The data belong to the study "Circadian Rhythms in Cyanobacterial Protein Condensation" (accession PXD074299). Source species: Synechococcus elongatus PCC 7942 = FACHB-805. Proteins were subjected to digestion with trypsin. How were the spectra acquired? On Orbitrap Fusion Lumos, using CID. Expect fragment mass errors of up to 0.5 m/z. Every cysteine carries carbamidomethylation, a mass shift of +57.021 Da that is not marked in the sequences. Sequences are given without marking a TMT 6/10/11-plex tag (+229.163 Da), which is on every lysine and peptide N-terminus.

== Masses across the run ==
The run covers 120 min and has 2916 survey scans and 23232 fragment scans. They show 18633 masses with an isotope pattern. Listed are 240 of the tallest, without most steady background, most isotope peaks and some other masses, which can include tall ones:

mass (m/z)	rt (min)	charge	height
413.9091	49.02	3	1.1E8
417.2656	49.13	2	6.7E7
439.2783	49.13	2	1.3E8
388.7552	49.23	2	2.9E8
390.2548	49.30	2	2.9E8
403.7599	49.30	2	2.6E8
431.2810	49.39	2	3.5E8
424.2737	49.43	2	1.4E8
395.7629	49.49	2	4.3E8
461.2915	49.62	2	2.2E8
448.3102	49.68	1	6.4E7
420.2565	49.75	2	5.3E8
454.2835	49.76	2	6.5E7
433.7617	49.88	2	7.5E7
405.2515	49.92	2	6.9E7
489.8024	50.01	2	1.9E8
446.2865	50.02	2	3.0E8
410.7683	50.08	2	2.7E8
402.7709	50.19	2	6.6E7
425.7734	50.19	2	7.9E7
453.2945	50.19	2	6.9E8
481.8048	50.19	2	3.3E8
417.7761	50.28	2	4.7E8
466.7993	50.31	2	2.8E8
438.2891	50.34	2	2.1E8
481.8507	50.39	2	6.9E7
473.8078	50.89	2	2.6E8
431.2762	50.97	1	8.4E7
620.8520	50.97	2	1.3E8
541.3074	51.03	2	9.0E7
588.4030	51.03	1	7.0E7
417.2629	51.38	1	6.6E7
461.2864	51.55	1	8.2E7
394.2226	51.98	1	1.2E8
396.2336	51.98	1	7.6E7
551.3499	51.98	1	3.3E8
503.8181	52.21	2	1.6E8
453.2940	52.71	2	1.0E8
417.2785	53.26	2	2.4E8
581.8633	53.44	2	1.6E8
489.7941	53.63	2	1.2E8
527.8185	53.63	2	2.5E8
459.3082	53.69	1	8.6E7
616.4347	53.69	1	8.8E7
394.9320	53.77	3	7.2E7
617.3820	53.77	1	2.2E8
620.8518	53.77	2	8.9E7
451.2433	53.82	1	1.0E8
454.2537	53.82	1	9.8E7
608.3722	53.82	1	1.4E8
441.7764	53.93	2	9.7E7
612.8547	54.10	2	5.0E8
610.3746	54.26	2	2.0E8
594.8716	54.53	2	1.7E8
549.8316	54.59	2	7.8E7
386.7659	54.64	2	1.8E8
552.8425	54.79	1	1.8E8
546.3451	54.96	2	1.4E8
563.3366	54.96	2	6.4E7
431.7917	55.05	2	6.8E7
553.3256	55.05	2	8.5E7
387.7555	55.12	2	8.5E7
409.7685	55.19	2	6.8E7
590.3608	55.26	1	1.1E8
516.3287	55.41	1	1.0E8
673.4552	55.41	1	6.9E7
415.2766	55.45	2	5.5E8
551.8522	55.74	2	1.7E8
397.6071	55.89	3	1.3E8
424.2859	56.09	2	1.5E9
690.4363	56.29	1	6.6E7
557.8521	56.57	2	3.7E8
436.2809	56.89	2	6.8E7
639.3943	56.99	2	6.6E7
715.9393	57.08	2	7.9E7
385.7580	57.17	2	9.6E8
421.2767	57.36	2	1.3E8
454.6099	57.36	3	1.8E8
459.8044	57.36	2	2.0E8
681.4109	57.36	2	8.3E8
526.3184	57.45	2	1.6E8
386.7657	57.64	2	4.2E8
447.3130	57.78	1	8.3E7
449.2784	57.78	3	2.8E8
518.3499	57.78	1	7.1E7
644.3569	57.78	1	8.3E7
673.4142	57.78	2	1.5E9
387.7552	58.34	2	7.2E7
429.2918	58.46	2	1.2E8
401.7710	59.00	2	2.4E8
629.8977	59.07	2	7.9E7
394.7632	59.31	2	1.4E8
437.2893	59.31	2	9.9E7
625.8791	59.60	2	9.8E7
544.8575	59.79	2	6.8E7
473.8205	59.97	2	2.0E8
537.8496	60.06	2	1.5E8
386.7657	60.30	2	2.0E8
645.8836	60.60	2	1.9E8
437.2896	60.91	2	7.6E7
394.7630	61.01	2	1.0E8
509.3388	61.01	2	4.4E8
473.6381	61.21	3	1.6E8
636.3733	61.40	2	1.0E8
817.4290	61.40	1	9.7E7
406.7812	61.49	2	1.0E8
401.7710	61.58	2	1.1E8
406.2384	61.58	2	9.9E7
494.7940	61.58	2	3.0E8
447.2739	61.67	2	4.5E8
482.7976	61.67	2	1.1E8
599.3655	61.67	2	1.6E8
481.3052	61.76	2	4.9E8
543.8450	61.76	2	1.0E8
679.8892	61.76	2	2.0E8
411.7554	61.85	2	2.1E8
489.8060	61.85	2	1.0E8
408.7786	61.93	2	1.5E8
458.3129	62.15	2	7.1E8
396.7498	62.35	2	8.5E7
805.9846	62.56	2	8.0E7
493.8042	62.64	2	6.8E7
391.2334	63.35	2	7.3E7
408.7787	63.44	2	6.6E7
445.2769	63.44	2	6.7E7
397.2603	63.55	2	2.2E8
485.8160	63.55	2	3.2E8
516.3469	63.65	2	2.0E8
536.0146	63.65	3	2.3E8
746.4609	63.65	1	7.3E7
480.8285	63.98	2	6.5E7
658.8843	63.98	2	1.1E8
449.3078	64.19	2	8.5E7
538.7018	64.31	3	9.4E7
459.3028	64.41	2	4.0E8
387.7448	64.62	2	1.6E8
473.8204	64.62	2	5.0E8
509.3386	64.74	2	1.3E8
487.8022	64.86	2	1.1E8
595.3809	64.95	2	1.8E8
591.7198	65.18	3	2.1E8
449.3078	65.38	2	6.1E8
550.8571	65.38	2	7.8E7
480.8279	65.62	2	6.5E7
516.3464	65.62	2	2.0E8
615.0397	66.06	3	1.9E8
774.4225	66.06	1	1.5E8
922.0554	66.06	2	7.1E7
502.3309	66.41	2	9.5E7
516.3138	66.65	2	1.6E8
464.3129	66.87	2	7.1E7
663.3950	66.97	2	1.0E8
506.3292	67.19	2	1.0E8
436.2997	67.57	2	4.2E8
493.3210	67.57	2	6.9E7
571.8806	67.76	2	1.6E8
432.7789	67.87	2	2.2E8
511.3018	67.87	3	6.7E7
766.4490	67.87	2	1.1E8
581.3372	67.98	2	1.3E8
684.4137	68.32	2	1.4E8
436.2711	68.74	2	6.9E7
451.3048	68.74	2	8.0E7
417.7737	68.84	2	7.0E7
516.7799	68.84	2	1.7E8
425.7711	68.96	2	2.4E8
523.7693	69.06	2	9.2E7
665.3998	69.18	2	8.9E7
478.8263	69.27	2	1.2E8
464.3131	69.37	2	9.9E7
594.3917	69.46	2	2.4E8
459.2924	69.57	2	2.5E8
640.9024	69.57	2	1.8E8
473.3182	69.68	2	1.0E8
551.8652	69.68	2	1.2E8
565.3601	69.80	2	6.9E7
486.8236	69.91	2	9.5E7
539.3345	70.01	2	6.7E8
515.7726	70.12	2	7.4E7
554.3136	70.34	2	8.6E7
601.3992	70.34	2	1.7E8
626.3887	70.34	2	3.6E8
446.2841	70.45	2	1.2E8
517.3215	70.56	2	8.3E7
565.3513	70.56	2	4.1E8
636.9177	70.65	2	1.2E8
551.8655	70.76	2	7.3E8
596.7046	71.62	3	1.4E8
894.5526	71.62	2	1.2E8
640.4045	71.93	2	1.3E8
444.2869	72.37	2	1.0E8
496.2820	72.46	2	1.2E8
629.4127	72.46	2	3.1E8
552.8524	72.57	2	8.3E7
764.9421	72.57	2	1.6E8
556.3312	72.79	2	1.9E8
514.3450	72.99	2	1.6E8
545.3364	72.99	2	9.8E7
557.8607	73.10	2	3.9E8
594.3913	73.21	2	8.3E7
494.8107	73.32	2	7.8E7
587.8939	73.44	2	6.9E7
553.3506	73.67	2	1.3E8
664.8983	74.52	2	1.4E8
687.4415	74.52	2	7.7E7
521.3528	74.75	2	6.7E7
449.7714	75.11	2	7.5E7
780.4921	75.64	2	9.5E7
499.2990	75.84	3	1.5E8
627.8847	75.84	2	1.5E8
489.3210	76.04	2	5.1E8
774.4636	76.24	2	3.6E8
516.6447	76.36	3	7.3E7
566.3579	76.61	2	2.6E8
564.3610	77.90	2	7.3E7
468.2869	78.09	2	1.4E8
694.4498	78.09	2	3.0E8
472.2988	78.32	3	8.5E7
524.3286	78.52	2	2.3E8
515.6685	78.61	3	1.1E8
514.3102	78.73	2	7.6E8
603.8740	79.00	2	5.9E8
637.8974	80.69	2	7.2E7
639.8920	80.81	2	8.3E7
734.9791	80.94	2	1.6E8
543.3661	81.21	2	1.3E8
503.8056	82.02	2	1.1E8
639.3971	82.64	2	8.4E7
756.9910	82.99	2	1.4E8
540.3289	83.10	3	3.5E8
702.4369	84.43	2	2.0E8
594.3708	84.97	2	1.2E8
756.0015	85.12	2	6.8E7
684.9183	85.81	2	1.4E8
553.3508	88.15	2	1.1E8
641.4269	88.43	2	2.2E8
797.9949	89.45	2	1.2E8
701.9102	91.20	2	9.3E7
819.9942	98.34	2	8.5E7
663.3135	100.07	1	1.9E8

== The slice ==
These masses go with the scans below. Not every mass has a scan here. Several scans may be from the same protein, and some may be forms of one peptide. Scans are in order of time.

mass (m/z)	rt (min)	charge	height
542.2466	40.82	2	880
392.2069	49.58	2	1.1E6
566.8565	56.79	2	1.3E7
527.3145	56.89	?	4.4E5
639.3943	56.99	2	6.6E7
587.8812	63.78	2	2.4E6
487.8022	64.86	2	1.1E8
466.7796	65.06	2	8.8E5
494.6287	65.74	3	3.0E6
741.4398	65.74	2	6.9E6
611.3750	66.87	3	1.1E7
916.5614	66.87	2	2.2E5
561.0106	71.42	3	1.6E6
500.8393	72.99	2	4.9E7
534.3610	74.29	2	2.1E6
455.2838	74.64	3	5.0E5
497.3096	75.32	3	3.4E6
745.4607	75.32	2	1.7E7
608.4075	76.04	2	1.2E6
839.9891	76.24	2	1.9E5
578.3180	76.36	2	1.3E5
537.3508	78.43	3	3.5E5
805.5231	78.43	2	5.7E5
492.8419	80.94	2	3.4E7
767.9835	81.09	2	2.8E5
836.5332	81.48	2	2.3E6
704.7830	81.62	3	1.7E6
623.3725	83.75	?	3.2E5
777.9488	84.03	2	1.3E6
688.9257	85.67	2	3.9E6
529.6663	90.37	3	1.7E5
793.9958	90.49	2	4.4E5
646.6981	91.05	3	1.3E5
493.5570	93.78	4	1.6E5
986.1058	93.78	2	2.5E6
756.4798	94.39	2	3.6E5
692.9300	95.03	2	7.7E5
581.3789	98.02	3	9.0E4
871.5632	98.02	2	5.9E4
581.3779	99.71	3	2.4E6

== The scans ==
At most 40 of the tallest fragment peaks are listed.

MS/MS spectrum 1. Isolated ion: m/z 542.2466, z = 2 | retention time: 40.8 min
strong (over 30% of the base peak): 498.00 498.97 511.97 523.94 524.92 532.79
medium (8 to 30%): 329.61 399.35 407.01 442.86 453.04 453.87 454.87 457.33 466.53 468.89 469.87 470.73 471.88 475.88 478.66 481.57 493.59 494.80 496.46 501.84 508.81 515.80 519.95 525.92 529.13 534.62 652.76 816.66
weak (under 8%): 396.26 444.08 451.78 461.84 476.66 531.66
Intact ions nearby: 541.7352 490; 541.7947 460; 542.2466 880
Peptide: no reliable match

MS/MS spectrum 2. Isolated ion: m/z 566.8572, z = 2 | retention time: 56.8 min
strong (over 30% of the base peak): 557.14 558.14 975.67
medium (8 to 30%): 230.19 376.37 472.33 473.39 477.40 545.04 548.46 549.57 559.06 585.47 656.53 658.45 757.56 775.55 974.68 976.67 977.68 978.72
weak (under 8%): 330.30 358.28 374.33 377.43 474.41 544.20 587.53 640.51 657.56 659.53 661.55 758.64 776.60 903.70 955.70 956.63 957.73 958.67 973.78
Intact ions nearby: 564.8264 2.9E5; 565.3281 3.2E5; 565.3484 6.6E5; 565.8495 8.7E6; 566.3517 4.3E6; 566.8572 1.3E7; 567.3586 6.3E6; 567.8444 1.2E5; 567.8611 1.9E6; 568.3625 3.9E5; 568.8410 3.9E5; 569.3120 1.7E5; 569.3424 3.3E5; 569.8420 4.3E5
Peptide: GANLATK
How sure: near certain, 99%
Protein: heme oxygenase (biliverdin-producing) (Synpcc7942_1858, Q9Z3G6)
Fragment annotation:
ion	m/z
y3	548.46
y2	477.40
b3	472.33
y1	376.37
b6	757.56
b5	656.53
b4	585.47
y5	775.55
b6 iso1	758.64
b2	358.28
y4	661.55
a2	330.30
b5 iso1	657.56
y1 iso1	377.43
y5 iso1	776.60

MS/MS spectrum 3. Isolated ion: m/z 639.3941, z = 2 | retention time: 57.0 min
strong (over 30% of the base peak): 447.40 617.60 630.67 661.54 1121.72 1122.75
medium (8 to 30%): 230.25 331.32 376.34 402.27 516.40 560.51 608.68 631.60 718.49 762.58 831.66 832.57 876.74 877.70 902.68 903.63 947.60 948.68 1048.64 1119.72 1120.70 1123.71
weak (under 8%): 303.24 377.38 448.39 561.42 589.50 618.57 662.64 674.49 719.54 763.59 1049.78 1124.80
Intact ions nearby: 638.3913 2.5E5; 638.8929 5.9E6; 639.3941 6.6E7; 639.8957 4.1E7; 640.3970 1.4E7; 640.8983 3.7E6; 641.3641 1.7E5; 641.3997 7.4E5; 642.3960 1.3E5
Peptide: TANTTLAK
How sure: near certain, 99%
Protein: Ribulose bisphosphate carboxylase large chain (cbbL, Q31NB3)
Fragment annotation:
ion	m/z
p-H2O++	630.67
b4	617.60
y2	447.40
y4	661.54
y1	376.34
y7	947.60
b3	516.40
y6	876.74
y3	560.51
y5	762.58
b5	718.49
b6	831.66
b1	331.32
b7	902.68
b2	402.27
y7 iso1	948.68
b6 iso1	832.57
y6 iso1	877.70
y4 iso1	662.64
a4	589.50
y5 iso1	763.59
b4 iso1	618.57
a1	303.24
y3 iso1	561.42
y2 iso1	448.39
b5 iso1	719.54
y1 iso1	377.38

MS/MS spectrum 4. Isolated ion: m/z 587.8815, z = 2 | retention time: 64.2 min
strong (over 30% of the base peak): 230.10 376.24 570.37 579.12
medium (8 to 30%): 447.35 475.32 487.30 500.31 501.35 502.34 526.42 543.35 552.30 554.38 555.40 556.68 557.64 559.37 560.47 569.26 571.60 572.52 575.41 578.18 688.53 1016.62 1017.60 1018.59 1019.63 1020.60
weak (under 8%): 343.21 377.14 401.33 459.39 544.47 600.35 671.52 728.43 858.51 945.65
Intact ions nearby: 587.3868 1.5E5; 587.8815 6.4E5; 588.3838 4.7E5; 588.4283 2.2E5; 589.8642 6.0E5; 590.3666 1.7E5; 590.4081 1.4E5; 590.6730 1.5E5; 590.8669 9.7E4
Peptide: SGLLQAK
How sure: near certain, 99%
Protein: Phenazine biosynthesis PhzC/PhzF protein (Synpcc7942_1598, Q31MU1)
Fragment annotation:
ion	m/z
y1	376.24
p-H2O++	579.12
b3	487.30
y3	575.41
y4	688.53
y2	447.35
b4	600.35
y4-NH3	671.52
b5	728.43
y1 iso1	377.14
y5++	401.33
y6	858.51
a3	459.39

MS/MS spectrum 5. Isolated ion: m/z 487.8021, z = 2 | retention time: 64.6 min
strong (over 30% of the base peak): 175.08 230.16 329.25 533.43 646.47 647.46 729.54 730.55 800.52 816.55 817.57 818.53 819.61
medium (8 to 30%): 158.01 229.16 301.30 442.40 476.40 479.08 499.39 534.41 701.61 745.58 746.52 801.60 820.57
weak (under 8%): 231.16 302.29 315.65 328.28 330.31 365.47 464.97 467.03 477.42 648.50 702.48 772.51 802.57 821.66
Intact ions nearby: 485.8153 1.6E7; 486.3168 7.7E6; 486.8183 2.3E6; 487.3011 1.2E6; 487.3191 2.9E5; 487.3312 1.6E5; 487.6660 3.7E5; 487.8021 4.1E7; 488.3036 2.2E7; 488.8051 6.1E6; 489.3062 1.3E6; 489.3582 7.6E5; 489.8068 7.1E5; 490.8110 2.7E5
Peptide: VFGPVAR
How sure: near certain, 98%
Protein: Large ribosomal subunit protein uL14 (rplN, Q31L17)
Fragment annotation:
ion	m/z
y6	646.47
b6	800.52
b5	729.54
b1	329.25
b3	533.43
b5 iso1	730.55
y6 iso1	647.46
y1	175.08
a1	301.30
b6 iso1	801.60
p-H2O++	479.08
y2-NH3	229.16
b2	476.40
y5	499.39
b3 iso1	534.41
y4	442.40
b2 iso1	477.42
y3-NH3	328.28
a6	772.51

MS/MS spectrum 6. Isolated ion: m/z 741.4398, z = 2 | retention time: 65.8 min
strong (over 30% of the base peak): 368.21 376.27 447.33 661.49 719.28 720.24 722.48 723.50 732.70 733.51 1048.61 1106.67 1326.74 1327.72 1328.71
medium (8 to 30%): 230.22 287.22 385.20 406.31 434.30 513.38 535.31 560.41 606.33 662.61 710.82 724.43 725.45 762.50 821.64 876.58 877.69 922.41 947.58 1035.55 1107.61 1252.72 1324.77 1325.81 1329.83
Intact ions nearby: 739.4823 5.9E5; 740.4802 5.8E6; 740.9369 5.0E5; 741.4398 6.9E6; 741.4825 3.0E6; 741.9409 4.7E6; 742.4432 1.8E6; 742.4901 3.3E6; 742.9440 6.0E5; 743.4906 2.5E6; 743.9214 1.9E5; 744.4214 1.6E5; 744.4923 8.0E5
Relative to scan 3, this peptide measures about 204.09 Da heavier. Shared peaks include that scan's y1, y2, y3, y4, y5, y6 and y7. Shifted by that mass: that scan's b1 to 535.31 (b3 here), b2 to 606.33 (b4 here), b5 to 922.41 (b7 here), b6 to 1035.55 (b8 here), b7 to 1106.67 (b9 here).
Peptide: GFTANTTLAK
How sure: near certain, 99%
Protein: Ribulose bisphosphate carboxylase large chain (cbbL, Q31NB3)
Fragment annotation:
ion	m/z
p-H2O++	732.70
y2	447.33
b9	1106.67
y8	1048.61
y1	376.27
y4	661.49
y6	876.58
b3	535.31
y7	947.58
y3	560.41
b4	606.33
b7	922.41
b8	1035.55
y5	762.50
b2	434.30
b9 iso1	1107.61
b1	287.22
a2	406.31
y4 iso1	662.61
y6 iso1	877.69

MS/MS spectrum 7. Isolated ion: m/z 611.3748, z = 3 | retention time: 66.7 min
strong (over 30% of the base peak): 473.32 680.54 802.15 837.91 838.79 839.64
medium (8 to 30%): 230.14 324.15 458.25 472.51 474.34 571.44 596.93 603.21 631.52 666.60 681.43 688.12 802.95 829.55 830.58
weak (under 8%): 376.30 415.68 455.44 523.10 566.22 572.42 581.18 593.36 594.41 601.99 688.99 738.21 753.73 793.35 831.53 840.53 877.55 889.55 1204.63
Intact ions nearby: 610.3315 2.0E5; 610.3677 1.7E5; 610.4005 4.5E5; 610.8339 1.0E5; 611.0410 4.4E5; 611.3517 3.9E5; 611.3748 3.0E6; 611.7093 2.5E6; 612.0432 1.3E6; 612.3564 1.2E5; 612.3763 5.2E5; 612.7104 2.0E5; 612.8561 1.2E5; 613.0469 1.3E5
Peptide: PMLGCTIKPK
How sure: near certain, 99%
Protein: Ribulose bisphosphate carboxylase large chain (cbbL, Q31NB3)
Fragment annotation:
ion	m/z
y2	473.32
b8++	680.54
y7++	631.52
y8++	688.12
y2 iso1	474.34
y6++	603.21
b2	458.25
y3	830.58
y4++	472.51
b3	571.44
y1	376.30
y9++	753.73
y5++	523.10
b6	889.55
y6	1204.63
y3 iso1	831.53

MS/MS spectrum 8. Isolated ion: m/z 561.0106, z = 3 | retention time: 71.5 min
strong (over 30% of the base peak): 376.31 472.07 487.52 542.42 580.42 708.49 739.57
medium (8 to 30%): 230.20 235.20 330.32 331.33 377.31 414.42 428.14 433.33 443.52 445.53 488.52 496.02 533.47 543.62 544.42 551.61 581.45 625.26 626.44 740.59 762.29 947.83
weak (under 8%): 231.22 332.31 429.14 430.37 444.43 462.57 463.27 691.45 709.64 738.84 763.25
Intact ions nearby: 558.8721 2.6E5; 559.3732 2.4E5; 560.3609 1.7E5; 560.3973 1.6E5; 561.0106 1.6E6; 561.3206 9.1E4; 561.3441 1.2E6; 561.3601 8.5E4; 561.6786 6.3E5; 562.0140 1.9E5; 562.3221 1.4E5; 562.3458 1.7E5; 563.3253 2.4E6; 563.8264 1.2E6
Peptide: SLPVLPHQFGK
How sure: near certain, 99%
Protein: Transcription-repair-coupling factor (mfd, Q31NL3)
Fragment annotation:
ion	m/z
y1	376.31
b5	739.57
y3	580.42
b8-H2O++	542.42
y6++	472.07
b7++	487.52
y4	708.49
b8++	551.61
y2	433.33
b4 or y9++	626.44
y1 iso1	377.31
b9++	625.26
b5 iso1	740.59
y3 iso1	581.45
y4-NH3	691.45
b2	430.37
y4 iso1	709.64

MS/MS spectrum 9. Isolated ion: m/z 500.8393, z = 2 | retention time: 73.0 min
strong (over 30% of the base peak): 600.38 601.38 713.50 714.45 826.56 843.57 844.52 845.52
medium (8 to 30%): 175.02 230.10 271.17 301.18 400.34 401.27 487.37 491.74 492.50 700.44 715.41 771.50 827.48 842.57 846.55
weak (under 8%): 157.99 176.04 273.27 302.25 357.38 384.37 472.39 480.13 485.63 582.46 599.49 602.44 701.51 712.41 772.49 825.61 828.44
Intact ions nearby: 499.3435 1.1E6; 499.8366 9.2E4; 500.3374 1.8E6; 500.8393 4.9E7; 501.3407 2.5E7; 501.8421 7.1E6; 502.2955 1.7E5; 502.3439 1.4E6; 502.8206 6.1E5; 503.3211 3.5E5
Peptide: AVSLLIR
How sure: near certain, 99%
Protein: Cold shock protein (Synpcc7942_1911, Q31LX8)
Fragment annotation:
ion	m/z
b5	713.50
b4	600.38
b6	826.56
y5	601.38
b5 iso1	714.45
y1	175.02
p-H2O++	491.74
y6	700.44
b6 iso1	827.48
b1	301.18
b2	400.34
y2-NH3	271.17
y3	401.27
b3	487.37
y5 iso1	602.44
y6 iso1	701.51
y3-NH3	384.37
y1-NH3	157.99
b4-H2O	582.46
a1	273.27

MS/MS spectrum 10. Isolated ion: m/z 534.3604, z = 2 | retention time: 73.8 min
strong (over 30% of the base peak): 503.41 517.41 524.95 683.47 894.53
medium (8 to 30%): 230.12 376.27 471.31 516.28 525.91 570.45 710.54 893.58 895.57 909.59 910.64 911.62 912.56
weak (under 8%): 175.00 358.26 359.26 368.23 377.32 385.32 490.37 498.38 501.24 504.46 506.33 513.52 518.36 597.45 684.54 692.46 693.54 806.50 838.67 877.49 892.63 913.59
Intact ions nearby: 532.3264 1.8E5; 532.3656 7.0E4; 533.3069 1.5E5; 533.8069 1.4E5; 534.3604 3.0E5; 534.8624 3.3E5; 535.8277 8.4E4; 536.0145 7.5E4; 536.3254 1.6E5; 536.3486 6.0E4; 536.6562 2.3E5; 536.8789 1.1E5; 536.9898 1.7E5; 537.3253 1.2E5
Peptide: QLVLPLR
How sure: near certain, 99%
Protein: histidine kinase (Synpcc7942_B2646, P72560)
Fragment annotation:
ion	m/z
p-H2O++	524.95
b4	683.47
b6	893.58
y6	710.54
b3	570.45
b2	471.31
y3-NH3	368.23
y1	175.00
y4	498.38
b1	358.26
y5	597.45
y6-NH3	693.54
y6-H2O	692.46
y3	385.32
b4 iso1	684.54

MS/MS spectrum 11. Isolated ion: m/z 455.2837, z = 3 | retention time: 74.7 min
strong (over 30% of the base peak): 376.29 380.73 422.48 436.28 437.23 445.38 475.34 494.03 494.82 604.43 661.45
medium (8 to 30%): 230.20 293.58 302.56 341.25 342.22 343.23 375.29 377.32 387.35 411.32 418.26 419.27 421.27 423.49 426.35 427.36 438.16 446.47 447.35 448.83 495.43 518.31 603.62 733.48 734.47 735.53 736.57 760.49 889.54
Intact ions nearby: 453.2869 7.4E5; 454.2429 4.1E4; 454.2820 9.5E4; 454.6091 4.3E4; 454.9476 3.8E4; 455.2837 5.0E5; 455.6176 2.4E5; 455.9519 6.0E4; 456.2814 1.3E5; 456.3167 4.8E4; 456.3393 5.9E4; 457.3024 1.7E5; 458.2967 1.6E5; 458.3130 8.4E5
Peptide: IGNFVEVK
How sure: near certain, 99%
Protein: Bifunctional protein GlmU (glmU, Q31RJ9)
Fragment annotation:
ion	m/z
b5++	380.73
y1	376.29
b6++	445.38
y3	604.43
b7++	494.82
b6-H2O++	436.28
y2	475.34
b4	661.45
b5	760.49
b6	889.54
y1 iso1	377.32

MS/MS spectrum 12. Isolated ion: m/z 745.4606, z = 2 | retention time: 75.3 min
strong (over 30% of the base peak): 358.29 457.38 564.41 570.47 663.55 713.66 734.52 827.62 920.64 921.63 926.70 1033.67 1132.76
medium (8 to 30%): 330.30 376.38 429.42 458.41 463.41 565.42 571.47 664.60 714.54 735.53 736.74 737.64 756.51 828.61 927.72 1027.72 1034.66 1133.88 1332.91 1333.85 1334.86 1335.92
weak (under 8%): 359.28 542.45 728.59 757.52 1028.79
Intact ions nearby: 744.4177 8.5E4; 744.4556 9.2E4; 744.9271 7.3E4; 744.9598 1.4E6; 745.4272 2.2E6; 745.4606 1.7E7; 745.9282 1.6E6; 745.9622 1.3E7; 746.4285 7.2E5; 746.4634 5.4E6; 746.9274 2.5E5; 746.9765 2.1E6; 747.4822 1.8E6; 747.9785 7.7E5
Peptide: QVIWAVTSK
How sure: near certain, 99%
Protein: 3-octaprenyl-4hydroxybenzoate decarboxylase (Synpcc7942_2588, Q31K01)
Fragment annotation:
ion	m/z
b3	570.47
y6	920.64
b2	457.38
y3	564.41
y5	734.52
y7	1033.67
b1	358.29
y6 iso1	921.63
b5	827.62
y4	663.55
y8	1132.76
b6	926.70
y7 iso1	1034.66
p-H2O++	736.74
y8 iso1	1133.88
b4	756.51
b3 iso1	571.47
y5 iso1	735.53
y2	463.41
b5 iso1	828.61
y3 iso1	565.42
a2	429.42
y1	376.38
b2 iso1	458.41
b6 iso1	927.72
a1	330.30
y4 iso1	664.60
b7	1027.72
a3	542.45
b4 iso1	757.52
a4	728.59

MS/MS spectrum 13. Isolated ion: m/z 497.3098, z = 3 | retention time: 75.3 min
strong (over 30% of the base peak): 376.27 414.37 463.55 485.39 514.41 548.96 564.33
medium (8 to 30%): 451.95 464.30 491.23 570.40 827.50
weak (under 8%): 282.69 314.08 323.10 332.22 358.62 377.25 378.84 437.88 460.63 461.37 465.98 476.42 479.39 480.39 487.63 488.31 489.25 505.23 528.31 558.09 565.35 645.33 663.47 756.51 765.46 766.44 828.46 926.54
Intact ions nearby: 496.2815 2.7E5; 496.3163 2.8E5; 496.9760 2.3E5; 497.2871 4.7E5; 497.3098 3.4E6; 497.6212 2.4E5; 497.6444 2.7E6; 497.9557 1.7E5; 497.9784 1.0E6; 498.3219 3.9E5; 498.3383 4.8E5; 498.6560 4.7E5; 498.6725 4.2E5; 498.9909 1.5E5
The same neutral mass as scan 12, at another charge and at about the same time. Shared peaks include that scan's b3, b4, b5, b6, y1, y3 and y4.
Peptide: QVIWAVTSK
How sure: near certain, 99%
Protein: 3-octaprenyl-4hydroxybenzoate decarboxylase (Synpcc7942_2588, Q31K01)
Fragment annotation:
ion	m/z
b6++ or y2	463.55
b8-H2O++	548.96
y3	564.33
b7++	514.41
b5++	414.37
y1	376.27
b5	827.50
y6-H2O++	451.95
b3	570.40
p-H2O+++	491.23
b4++	378.84
y3 iso1	565.35
b4	756.51
b5 iso1	828.46
b6	926.54
y3++	282.69
y1 iso1	377.25
y4	663.47
y4++	332.22

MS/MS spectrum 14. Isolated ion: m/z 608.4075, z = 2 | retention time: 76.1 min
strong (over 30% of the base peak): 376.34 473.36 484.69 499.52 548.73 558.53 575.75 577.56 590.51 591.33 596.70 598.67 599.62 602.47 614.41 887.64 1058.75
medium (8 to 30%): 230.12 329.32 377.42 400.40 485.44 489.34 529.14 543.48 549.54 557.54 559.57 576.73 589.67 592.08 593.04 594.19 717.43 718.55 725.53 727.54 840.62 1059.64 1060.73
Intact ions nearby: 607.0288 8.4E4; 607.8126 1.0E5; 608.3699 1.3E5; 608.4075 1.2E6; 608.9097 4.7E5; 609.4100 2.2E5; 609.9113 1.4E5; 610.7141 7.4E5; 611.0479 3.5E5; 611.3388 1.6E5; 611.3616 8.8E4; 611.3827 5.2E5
Peptide: VAVDLLK
How sure: near certain, 99%
Protein: Transcription-repair-coupling factor (mfd, Q31NL3)
Fragment annotation:
ion	m/z
y3	602.47
y1	376.34
b3	499.52
b4	614.41
p-H2O++	599.62
y6	887.64
y4	717.43
b2	400.40
b6	840.62
b1	329.32
y2	489.34
b5	727.54
y1 iso1	377.42

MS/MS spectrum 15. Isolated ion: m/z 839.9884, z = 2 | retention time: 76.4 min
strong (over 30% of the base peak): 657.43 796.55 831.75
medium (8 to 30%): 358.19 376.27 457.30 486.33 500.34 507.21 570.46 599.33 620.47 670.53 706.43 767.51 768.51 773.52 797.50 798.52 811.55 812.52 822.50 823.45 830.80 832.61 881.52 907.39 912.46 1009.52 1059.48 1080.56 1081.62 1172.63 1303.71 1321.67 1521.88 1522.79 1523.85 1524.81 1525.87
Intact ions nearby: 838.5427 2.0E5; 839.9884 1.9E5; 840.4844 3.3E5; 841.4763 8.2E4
Peptide: QQLAQNFLMK
How sure: near certain, 99%
Protein: Circularly permuted ATP-grasp type 2 domain-containing protein (Synpcc7942_1032, Q31PF7)
Fragment annotation:
ion	m/z
y7	1080.56
p-H2O++	830.80
b4	670.53
b3	599.33
b2	486.33
y1	376.27
b5	798.52
y5	881.52
y2	507.21
b8	1172.63
y6	1009.52
y7 iso1	1081.62
b7	1059.48
b9	1303.71
b1	358.19
b6	912.46
y9	1321.67
y3	620.47
y4	767.51

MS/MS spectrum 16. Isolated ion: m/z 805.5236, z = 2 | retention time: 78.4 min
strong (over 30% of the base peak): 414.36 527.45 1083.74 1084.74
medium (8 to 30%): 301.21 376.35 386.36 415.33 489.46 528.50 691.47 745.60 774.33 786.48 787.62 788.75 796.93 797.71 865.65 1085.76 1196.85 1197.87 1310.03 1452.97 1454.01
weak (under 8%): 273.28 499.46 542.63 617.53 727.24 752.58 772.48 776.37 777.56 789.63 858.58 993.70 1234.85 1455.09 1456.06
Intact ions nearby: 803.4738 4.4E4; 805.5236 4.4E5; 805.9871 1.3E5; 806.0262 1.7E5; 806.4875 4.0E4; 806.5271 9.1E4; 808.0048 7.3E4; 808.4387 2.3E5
Peptide: AILPQIQQLK
How sure: near certain, 99%
Protein: Fructokinase (Synpcc7942_0116, Q31S21)
Fragment annotation:
ion	m/z
y7	1083.74
b3	527.45
y7 iso1	1084.74
b2	414.36
b1	301.21
y8	1196.85
y1	376.35
b3 iso1	528.50
y4	745.60
y8 iso1	1197.87
y2	489.46
p-H2O++	796.93
b2 iso1	415.33
a2	386.36
b6	865.65
y9	1310.03
b9	1234.85
a3	499.46
y3	617.53
b5	752.58
y5	858.58
a1	273.28
y7++	542.63
b7	993.70

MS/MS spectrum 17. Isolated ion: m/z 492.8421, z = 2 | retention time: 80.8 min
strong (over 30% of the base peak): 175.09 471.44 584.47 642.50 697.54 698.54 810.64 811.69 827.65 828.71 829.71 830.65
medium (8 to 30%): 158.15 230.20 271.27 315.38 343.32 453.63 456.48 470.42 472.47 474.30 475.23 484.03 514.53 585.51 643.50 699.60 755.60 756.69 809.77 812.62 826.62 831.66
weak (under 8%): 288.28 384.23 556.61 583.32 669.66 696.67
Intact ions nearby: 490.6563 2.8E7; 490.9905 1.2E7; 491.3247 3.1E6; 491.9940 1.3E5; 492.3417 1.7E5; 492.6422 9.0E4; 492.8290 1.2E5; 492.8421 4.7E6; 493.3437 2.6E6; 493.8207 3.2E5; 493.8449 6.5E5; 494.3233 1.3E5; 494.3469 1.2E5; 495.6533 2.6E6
Peptide: LVAALLR
How sure: likely, 75%
Protein: N-acetylmuramoyl-L-alanine amidase (SED0019, Q8KPT9), if the peptide is right
Fragment annotation:
ion	m/z
b5	697.54
b6	810.64
b4	584.47
b5 iso1	698.54
y1	175.09
y6	642.50
b6 iso1	811.69
p-H2O++	484.03
b1	343.32
b4 iso1	585.51
y2-NH3	271.27
a1	315.38
y6 iso1	643.50
y1-NH3	158.15
y3-NH3	384.23
y2	288.28
a5	669.66
a4	556.61

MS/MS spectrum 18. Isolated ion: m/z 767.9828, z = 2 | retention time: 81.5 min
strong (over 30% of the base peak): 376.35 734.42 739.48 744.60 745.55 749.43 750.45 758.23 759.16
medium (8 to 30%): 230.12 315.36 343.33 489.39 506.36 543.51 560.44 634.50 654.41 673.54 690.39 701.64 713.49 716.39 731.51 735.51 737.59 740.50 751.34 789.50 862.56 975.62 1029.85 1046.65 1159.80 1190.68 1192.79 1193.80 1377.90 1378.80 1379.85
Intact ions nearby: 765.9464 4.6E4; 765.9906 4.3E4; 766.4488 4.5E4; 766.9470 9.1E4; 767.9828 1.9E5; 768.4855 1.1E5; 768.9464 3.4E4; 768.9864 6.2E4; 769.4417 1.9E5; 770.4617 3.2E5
Peptide: PGKSM[+15.9949]AIK
How sure: long shot, 25%
Other possibilities: M[+15.9949]KSQLPK (long shot, 5%)
Different peptides fit this precursor.
Fragment annotation, taking the likeliest candidate:
ion	m/z
y1	376.35
y3	560.44
b6	1046.65
b5	975.62
y2	489.39
y3-NH3	543.51
a3	713.49
b7	1159.80
y4-NH3	690.39
y7-H2O	1190.68

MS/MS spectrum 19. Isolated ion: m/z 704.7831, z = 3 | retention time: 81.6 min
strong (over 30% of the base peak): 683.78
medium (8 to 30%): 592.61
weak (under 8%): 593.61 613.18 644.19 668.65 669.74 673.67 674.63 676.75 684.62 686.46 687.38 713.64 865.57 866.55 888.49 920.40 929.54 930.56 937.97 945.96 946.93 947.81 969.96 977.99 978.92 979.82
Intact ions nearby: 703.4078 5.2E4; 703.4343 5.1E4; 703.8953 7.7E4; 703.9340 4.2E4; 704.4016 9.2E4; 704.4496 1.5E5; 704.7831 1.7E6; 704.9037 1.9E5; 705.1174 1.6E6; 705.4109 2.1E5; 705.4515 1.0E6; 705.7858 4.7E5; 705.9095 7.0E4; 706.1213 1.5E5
Peptide: ALSVLIKPAGM[+15.9949]GLLVR
How sure: very likely, 90%
Protein: Ribonuclease, Rne/Rng family (Synpcc7942_0878, Q31PW1)
Fragment annotation:
ion	m/z
b7++	592.61
y9	929.54
y9 iso1	930.56

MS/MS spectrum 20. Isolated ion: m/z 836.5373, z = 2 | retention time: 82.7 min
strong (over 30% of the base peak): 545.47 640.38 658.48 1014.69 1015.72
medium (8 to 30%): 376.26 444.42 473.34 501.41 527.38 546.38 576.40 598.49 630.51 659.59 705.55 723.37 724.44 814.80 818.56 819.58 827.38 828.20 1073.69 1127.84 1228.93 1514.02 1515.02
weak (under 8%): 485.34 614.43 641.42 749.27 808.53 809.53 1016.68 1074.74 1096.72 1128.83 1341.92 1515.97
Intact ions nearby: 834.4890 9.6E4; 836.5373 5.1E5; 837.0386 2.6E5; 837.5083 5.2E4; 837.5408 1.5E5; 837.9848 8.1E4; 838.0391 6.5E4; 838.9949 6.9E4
Peptide: TLTIPVIETVK
How sure: near certain, 99%
Protein: Band 7 protein (SEA0026, Q54705)
Fragment annotation:
ion	m/z
y7	1014.69
y7 iso1	1015.72
b4	658.48
b3	545.47
b4-H2O	640.38
y5	818.56
y1	376.26
p-H2O++	827.38
y5 iso1	819.58
b4 iso1	659.59
y3	576.40
b3-H2O	527.38
a4	630.51
y9	1228.93
b3 iso1	546.38
y4	705.55
y8	1127.84
b2	444.42
b8	1096.72
y8 iso1	1128.83
y10	1341.92

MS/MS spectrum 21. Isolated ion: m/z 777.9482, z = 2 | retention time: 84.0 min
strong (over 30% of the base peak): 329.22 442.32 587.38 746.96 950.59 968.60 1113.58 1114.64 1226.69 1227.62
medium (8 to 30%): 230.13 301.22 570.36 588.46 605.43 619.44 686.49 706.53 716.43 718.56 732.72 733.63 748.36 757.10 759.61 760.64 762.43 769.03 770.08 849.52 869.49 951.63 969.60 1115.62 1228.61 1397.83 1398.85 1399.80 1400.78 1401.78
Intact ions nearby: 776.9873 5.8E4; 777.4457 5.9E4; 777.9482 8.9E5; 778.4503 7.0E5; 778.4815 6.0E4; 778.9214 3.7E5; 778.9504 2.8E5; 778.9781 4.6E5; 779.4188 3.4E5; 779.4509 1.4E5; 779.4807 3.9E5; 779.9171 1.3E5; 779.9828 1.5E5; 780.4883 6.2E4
Peptide: VIYTYVPAMIR
How sure: near certain, 99%
Protein: Circularly permuted ATP-grasp type 2 domain-containing protein (Synpcc7942_1032, Q31PF7)
Fragment annotation:
ion	m/z
y10	1226.69
y9	1113.58
b6	968.60
y10 iso1	1227.62
b2	442.32
b1	329.22
y8	950.59
y9 iso1	1114.64
y5	587.38
b6 iso1	969.60
b4	706.53
b3	605.43
p-H2O++	769.03
b5	869.49
y7	849.52
y8 iso1	951.63
a1	301.22
y6	686.49
y5 iso1	588.46
y5-NH3	570.36

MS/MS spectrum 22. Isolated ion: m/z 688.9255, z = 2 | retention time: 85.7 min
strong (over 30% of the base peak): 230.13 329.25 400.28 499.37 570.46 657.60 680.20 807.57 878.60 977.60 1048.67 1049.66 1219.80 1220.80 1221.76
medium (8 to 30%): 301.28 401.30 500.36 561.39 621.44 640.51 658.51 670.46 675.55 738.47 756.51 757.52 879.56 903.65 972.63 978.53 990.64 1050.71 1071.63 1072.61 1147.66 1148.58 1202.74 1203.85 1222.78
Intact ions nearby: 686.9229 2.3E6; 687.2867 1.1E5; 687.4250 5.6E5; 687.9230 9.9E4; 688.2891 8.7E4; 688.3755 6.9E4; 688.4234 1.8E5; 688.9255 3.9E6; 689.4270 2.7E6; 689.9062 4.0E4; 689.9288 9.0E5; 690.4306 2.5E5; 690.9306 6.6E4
Peptide: VAVASVFSVIR
How sure: near certain, 99%
Protein: Penicillin V acylase. Cysteine peptidase. MEROPS family C59 (Synpcc7942_2150, Q31L89)
Fragment annotation:
ion	m/z
y10	1048.67
y8	878.60
b2	400.28
b3	499.37
b1	329.25
y10 iso1	1049.66
p-H2O++	680.20
y9	977.60
b4	570.46
y7	807.57
y8 iso1	879.56
b6	756.51
b9-H2O	1071.63
y9 iso1	978.53
a1	301.28
b8-H2O	972.63
b6-H2O	738.47
b10	1202.74
b7	903.65
b2 iso1	401.30
b9-H2O iso1	1072.61
y5	621.44
b8	990.64
b3 iso1	500.36
b10 iso1	1203.85
b6 iso1	757.52

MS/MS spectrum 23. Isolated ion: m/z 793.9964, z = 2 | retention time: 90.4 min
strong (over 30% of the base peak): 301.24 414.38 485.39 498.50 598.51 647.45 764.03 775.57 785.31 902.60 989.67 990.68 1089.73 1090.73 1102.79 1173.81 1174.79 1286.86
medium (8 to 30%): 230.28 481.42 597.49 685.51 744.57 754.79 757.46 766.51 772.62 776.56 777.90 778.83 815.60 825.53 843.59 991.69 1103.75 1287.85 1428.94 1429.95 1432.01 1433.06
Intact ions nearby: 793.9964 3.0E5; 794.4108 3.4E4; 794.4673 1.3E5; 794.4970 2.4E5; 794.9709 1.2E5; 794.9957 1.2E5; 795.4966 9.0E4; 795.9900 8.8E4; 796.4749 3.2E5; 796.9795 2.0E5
Peptide: AIALSSAFVPLIR
How sure: near certain, 99%
Protein: ATPase (Synpcc7942_2109, Q31LD0)
Fragment annotation:
ion	m/z
b8	990.68
y9	989.67
b3	485.39
y11	1173.81
b9	1089.73
b2	414.38
b4	598.51
y10	1102.79
y4	498.50
y11 iso1	1174.79
b9 iso1	1090.73
b1	301.24
y12	1286.86
y8	902.60
p-H2O++	785.31
y6	744.57
b5	685.51
y10 iso1	1103.75
y4-NH3	481.42
y7	815.60
b7	843.59
y12 iso1	1287.85
b8 iso1	991.69
y5	597.49
b6	772.62
b7-H2O	825.53

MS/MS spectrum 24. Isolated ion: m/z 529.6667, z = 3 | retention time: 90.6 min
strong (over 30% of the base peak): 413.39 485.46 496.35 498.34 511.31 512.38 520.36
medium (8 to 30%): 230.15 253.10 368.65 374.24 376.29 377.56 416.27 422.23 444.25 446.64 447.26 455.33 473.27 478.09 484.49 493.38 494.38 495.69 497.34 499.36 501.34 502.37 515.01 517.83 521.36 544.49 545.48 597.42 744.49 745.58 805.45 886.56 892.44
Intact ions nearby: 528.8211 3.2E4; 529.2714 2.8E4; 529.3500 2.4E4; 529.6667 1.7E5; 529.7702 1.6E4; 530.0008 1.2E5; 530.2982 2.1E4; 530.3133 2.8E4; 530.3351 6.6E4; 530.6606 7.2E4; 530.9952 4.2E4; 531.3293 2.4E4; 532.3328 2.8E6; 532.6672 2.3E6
The same neutral mass as scan 23, at another charge and at about the same time. Recurring here: scan 23's b3, y4, y5 and y6.
Peptide: AIALSSAFVPLIR
How sure: very likely, 90%
Protein: ATPase (Synpcc7942_2109, Q31LD0)
Fragment annotation:
ion	m/z
b3	485.46
y4	498.34
b7-H2O++	413.39
y6	744.49
y9++ or b8++	495.69
b9++	545.48
b7++	422.23
y5	597.42
y4 iso1	499.36
y6 iso1	745.58

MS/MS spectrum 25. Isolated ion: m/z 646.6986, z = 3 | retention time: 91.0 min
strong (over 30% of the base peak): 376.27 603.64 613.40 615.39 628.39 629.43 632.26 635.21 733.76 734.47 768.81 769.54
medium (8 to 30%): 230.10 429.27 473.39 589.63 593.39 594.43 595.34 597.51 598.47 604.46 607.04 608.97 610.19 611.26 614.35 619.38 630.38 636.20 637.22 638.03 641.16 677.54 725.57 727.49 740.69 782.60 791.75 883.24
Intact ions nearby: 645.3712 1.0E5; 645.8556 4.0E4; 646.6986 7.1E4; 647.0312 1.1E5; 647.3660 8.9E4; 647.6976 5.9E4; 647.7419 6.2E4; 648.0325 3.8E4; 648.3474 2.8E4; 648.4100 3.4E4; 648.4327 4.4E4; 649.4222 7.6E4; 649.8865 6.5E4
Peptide: no confident match

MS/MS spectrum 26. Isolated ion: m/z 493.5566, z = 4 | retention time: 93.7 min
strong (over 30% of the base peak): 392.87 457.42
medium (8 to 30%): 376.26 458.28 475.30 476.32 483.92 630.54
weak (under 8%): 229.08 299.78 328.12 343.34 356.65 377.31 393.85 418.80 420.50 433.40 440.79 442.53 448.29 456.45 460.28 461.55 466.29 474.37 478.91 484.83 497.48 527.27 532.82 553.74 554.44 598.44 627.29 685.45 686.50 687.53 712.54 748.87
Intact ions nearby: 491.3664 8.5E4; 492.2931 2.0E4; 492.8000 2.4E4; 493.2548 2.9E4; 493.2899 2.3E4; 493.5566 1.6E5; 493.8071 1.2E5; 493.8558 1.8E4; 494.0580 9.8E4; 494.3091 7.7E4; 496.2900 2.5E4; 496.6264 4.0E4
Peptide: LLAAGGPALLFENVK
How sure: near certain, 99%
Protein: 3-octaprenyl-4hydroxybenzoate decarboxylase (Synpcc7942_2588, Q31K01)
Fragment annotation:
ion	m/z
y2-H2O	457.42
y2	475.30
y1	376.26
y9++	630.54
y2-H2O iso1	458.28
b2	456.45
b6	712.54
y11++	687.53
y1 iso1	377.31
b3	527.27
b4	598.44
b1	343.34

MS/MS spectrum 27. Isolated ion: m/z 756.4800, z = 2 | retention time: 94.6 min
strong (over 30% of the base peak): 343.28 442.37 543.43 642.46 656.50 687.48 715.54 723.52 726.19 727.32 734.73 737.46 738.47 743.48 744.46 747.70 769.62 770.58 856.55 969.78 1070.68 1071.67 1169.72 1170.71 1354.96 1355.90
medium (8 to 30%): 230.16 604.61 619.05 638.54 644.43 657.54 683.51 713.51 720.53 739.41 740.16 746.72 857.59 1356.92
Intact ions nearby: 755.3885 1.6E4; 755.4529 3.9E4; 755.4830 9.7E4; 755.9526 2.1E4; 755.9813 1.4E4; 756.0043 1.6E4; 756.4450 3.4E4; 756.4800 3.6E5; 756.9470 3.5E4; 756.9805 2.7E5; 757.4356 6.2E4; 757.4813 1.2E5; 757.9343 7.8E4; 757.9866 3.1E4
Peptide: LVTILPATWIR
How sure: very likely, 90%
Protein: Acyl-CoA dehydrogenase family protein-like (SEF0012, Q79PF3)
Fragment annotation:
ion	m/z
y9	1070.68
y6	743.48
y10	1169.72
b1	343.28
b5	769.62
b4	656.50
b2	442.37
y7	856.55
y9 iso1	1071.67
y10 iso1	1170.71
b3	543.43
p-H2O++	747.70
y6 iso1	744.46
y8	969.78
b5 iso1	770.58
y7 iso1	857.59
b4-H2O	638.54
b4 iso1	657.54

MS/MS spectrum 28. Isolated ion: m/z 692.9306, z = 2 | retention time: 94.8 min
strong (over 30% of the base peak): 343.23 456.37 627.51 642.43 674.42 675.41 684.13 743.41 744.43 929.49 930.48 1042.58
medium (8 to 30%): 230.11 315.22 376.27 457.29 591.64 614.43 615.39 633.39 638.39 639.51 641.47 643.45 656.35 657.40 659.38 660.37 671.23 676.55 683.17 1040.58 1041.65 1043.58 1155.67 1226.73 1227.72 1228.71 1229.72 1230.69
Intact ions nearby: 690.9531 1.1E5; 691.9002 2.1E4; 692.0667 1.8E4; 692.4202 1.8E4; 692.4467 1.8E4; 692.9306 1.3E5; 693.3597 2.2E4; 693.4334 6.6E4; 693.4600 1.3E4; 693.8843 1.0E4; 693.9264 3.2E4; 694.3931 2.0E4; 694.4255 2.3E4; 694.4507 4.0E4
Peptide: LLWPLTSLGR
How sure: very likely, 90%
Protein: ATPase (Synpcc7942_2109, Q31LD0)
Fragment annotation:
ion	m/z
y7	743.41
b3	642.43
y8	929.49
p-H2O++	684.13
b2	456.37
y9	1042.58
b1	343.23
y7 iso1	744.43
y8 iso1	930.48
y9 iso1	1043.58
b3 iso1	643.45
a1	315.22
b7	1040.58
a3	614.43
b2 iso1	457.29
b7 iso1	1041.65

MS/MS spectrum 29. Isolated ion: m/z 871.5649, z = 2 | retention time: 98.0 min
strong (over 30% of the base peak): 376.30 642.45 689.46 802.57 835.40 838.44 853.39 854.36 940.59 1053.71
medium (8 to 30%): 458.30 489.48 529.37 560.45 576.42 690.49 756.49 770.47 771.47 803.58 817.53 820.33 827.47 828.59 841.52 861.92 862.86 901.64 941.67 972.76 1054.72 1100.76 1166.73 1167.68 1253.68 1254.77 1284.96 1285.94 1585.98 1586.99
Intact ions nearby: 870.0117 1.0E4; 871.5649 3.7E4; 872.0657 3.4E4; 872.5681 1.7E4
Peptide: LDALQAVILSIK
How sure: near certain, 99%
Protein: Pleiotropic regulatory protein-like (Synpcc7942_0071, Q31S66)
Fragment annotation:
ion	m/z
y5	802.57
b7	940.59
y4	689.46
b4	642.45
y1	376.30
b8	1053.71
p-H2O++	862.86
b5	770.47
y3	576.42
b2	458.30
b6	841.52
b7 iso1	941.67
b9	1166.73
y7	972.76
y8	1100.76
y5 iso1	803.58
y6	901.64
b9 iso1	1167.68
b3	529.37
b8 iso1	1054.72
b10	1253.68
y2	489.48
y4 iso1	690.49
y10	1284.96
y10 iso1	1285.94
b10 iso1	1254.77

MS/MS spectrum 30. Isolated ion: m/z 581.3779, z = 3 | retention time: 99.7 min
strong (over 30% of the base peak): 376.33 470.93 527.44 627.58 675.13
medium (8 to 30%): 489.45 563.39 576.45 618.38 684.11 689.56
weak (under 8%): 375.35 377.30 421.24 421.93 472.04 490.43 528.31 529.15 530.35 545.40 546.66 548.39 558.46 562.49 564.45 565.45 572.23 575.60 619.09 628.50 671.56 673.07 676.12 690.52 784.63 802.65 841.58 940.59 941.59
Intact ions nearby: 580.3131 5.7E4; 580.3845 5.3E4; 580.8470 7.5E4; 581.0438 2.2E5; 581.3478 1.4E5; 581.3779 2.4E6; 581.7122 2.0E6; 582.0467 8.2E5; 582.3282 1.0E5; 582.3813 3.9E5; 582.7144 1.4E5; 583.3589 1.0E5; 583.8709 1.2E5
The same neutral mass as scan 29, in a different charge state, but 2 min later. Shared peaks include scan 29's b6, b7, y1, y2, y3, y4 and y5.
Peptide: LDALQAVILSIK
How sure: near certain, 99%
Protein: Pleiotropic regulatory protein-like (Synpcc7942_0071, Q31S66)
Fragment annotation:
ion	m/z
b11-H2O++	675.13
y1	376.33
b8++	527.44
b7++	470.93
b10++	627.58
y2	489.45
b10-H2O++	618.38
y3	576.45
b11++	684.11
y4	689.56
b6++	421.24
y1 iso1	377.30
b7	940.59
b7 iso1	941.59
y2 iso1	490.43
b6	841.58
y3-H2O	558.46
y5	802.65
y4 iso1	690.52

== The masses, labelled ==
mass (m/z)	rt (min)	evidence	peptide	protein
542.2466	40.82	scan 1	unassigned	-
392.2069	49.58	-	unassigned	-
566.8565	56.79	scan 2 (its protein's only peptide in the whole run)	GANLATK	heme oxygenase (biliverdin-producing) (Q9Z3G6) (rests on one peptide)
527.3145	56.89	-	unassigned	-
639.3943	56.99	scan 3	TANTTLAK	cbbL
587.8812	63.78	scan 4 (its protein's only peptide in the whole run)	SGLLQAK	Phenazine biosynthesis PhzC/PhzF protein (Q31MU1) (rests on one peptide)
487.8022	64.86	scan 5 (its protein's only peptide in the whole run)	VFGPVAR	rplN (rests on one peptide)
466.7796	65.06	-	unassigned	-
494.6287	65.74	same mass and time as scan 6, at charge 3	GFTANTTLAK	cbbL
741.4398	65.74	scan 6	GFTANTTLAK	cbbL
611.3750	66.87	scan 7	PMLGCTIKPK	cbbL
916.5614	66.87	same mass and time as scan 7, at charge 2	PMLGCTIKPK	cbbL
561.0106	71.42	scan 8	SLPVLPHQFGK	mfd
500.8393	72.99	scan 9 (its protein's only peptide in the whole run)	AVSLLIR	Cold shock protein (Q31LX8) (rests on one peptide)
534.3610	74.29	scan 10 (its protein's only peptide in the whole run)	QLVLPLR	histidine kinase (P72560) (rests on one peptide)
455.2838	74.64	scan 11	IGNFVEVK	glmU
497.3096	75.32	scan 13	QVIWAVTSK	3-octaprenyl-4hydroxybenzoate decarboxylase (Q31K01)
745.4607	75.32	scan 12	QVIWAVTSK	3-octaprenyl-4hydroxybenzoate decarboxylase (Q31K01)
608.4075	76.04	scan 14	VAVDLLK	mfd
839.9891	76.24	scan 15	QQLAQNFLMK	Circularly permuted ATP-grasp type 2 domain-containing protein (Q31PF7)
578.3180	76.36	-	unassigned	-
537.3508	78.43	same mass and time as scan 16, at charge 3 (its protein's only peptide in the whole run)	AILPQIQQLK	Fructokinase (Q31S21) (rests on one peptide)
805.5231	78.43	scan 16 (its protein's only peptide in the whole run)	AILPQIQQLK	Fructokinase (Q31S21) (rests on one peptide)
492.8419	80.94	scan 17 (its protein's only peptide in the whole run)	LVAALLR (uncertain)	N-acetylmuramoyl-L-alanine amidase (Q8KPT9), if the peptide is right (rests on one peptide)
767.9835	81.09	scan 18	PGKSM[+15.9949]AIK (only a guess)	-
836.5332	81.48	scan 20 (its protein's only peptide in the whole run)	TLTIPVIETVK	Band 7 protein (Q54705) (rests on one peptide)
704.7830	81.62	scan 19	ALSVLIKPAGM[+15.9949]GLLVR	Ribonuclease, Rne/Rng family (Q31PW1)
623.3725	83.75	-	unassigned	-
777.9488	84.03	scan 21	VIYTYVPAMIR	Circularly permuted ATP-grasp type 2 domain-containing protein (Q31PF7)
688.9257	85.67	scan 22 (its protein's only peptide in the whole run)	VAVASVFSVIR	Penicillin V acylase. Cysteine peptidase. MEROPS family C59 (Q31L89) (rests on one peptide)
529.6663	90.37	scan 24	AIALSSAFVPLIR	ATPase (Q31LD0)
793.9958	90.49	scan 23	AIALSSAFVPLIR	ATPase (Q31LD0)
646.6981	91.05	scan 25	unassigned	-
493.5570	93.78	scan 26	LLAAGGPALLFENVK	3-octaprenyl-4hydroxybenzoate decarboxylase (Q31K01)
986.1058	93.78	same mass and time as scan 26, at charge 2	LLAAGGPALLFENVK	3-octaprenyl-4hydroxybenzoate decarboxylase (Q31K01)
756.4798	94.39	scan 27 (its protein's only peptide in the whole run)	LVTILPATWIR	Acyl-CoA dehydrogenase family protein-like (Q79PF3) (rests on one peptide)
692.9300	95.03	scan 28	LLWPLTSLGR	ATPase (Q31LD0)
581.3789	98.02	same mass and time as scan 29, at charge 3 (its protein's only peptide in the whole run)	LDALQAVILSIK	Pleiotropic regulatory protein-like (Q31S66) (rests on one peptide)
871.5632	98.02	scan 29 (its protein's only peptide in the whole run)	LDALQAVILSIK	Pleiotropic regulatory protein-like (Q31S66) (rests on one peptide)
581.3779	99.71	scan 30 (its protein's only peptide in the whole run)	LDALQAVILSIK	Pleiotropic regulatory protein-like (Q31S66) (rests on one peptide)

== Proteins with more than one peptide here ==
- Scans 3, 6 and 7: 3 peptides of Ribulose bisphosphate carboxylase large chain (cbbL, Q31NB3). These scans cover residues 165-174 and 270-279 of its 472 residues.
- Scans 8 and 14: 2 peptides of Transcription-repair-coupling factor (mfd, Q31NL3). These scans cover residues 359-369 and 568-574 of its 1153 residues.
- Scans 12, 13 and 26: 2 peptides of 3-octaprenyl-4hydroxybenzoate decarboxylase (Synpcc7942_2588, Q31K01). These scans cover residues 38-52 and 406-414 of its 506 residues.
- Scans 15 and 21: 2 peptides of Circularly permuted ATP-grasp type 2 domain-containing protein (Synpcc7942_1032, Q31PF7). These scans cover residues 45-54 and 325-335 of its 488 residues.
- Scans 23, 24 and 28: 2 peptides of ATPase (Synpcc7942_2109, Q31LD0). These scans cover residues 247-259 and 297-306 of its 591 residues.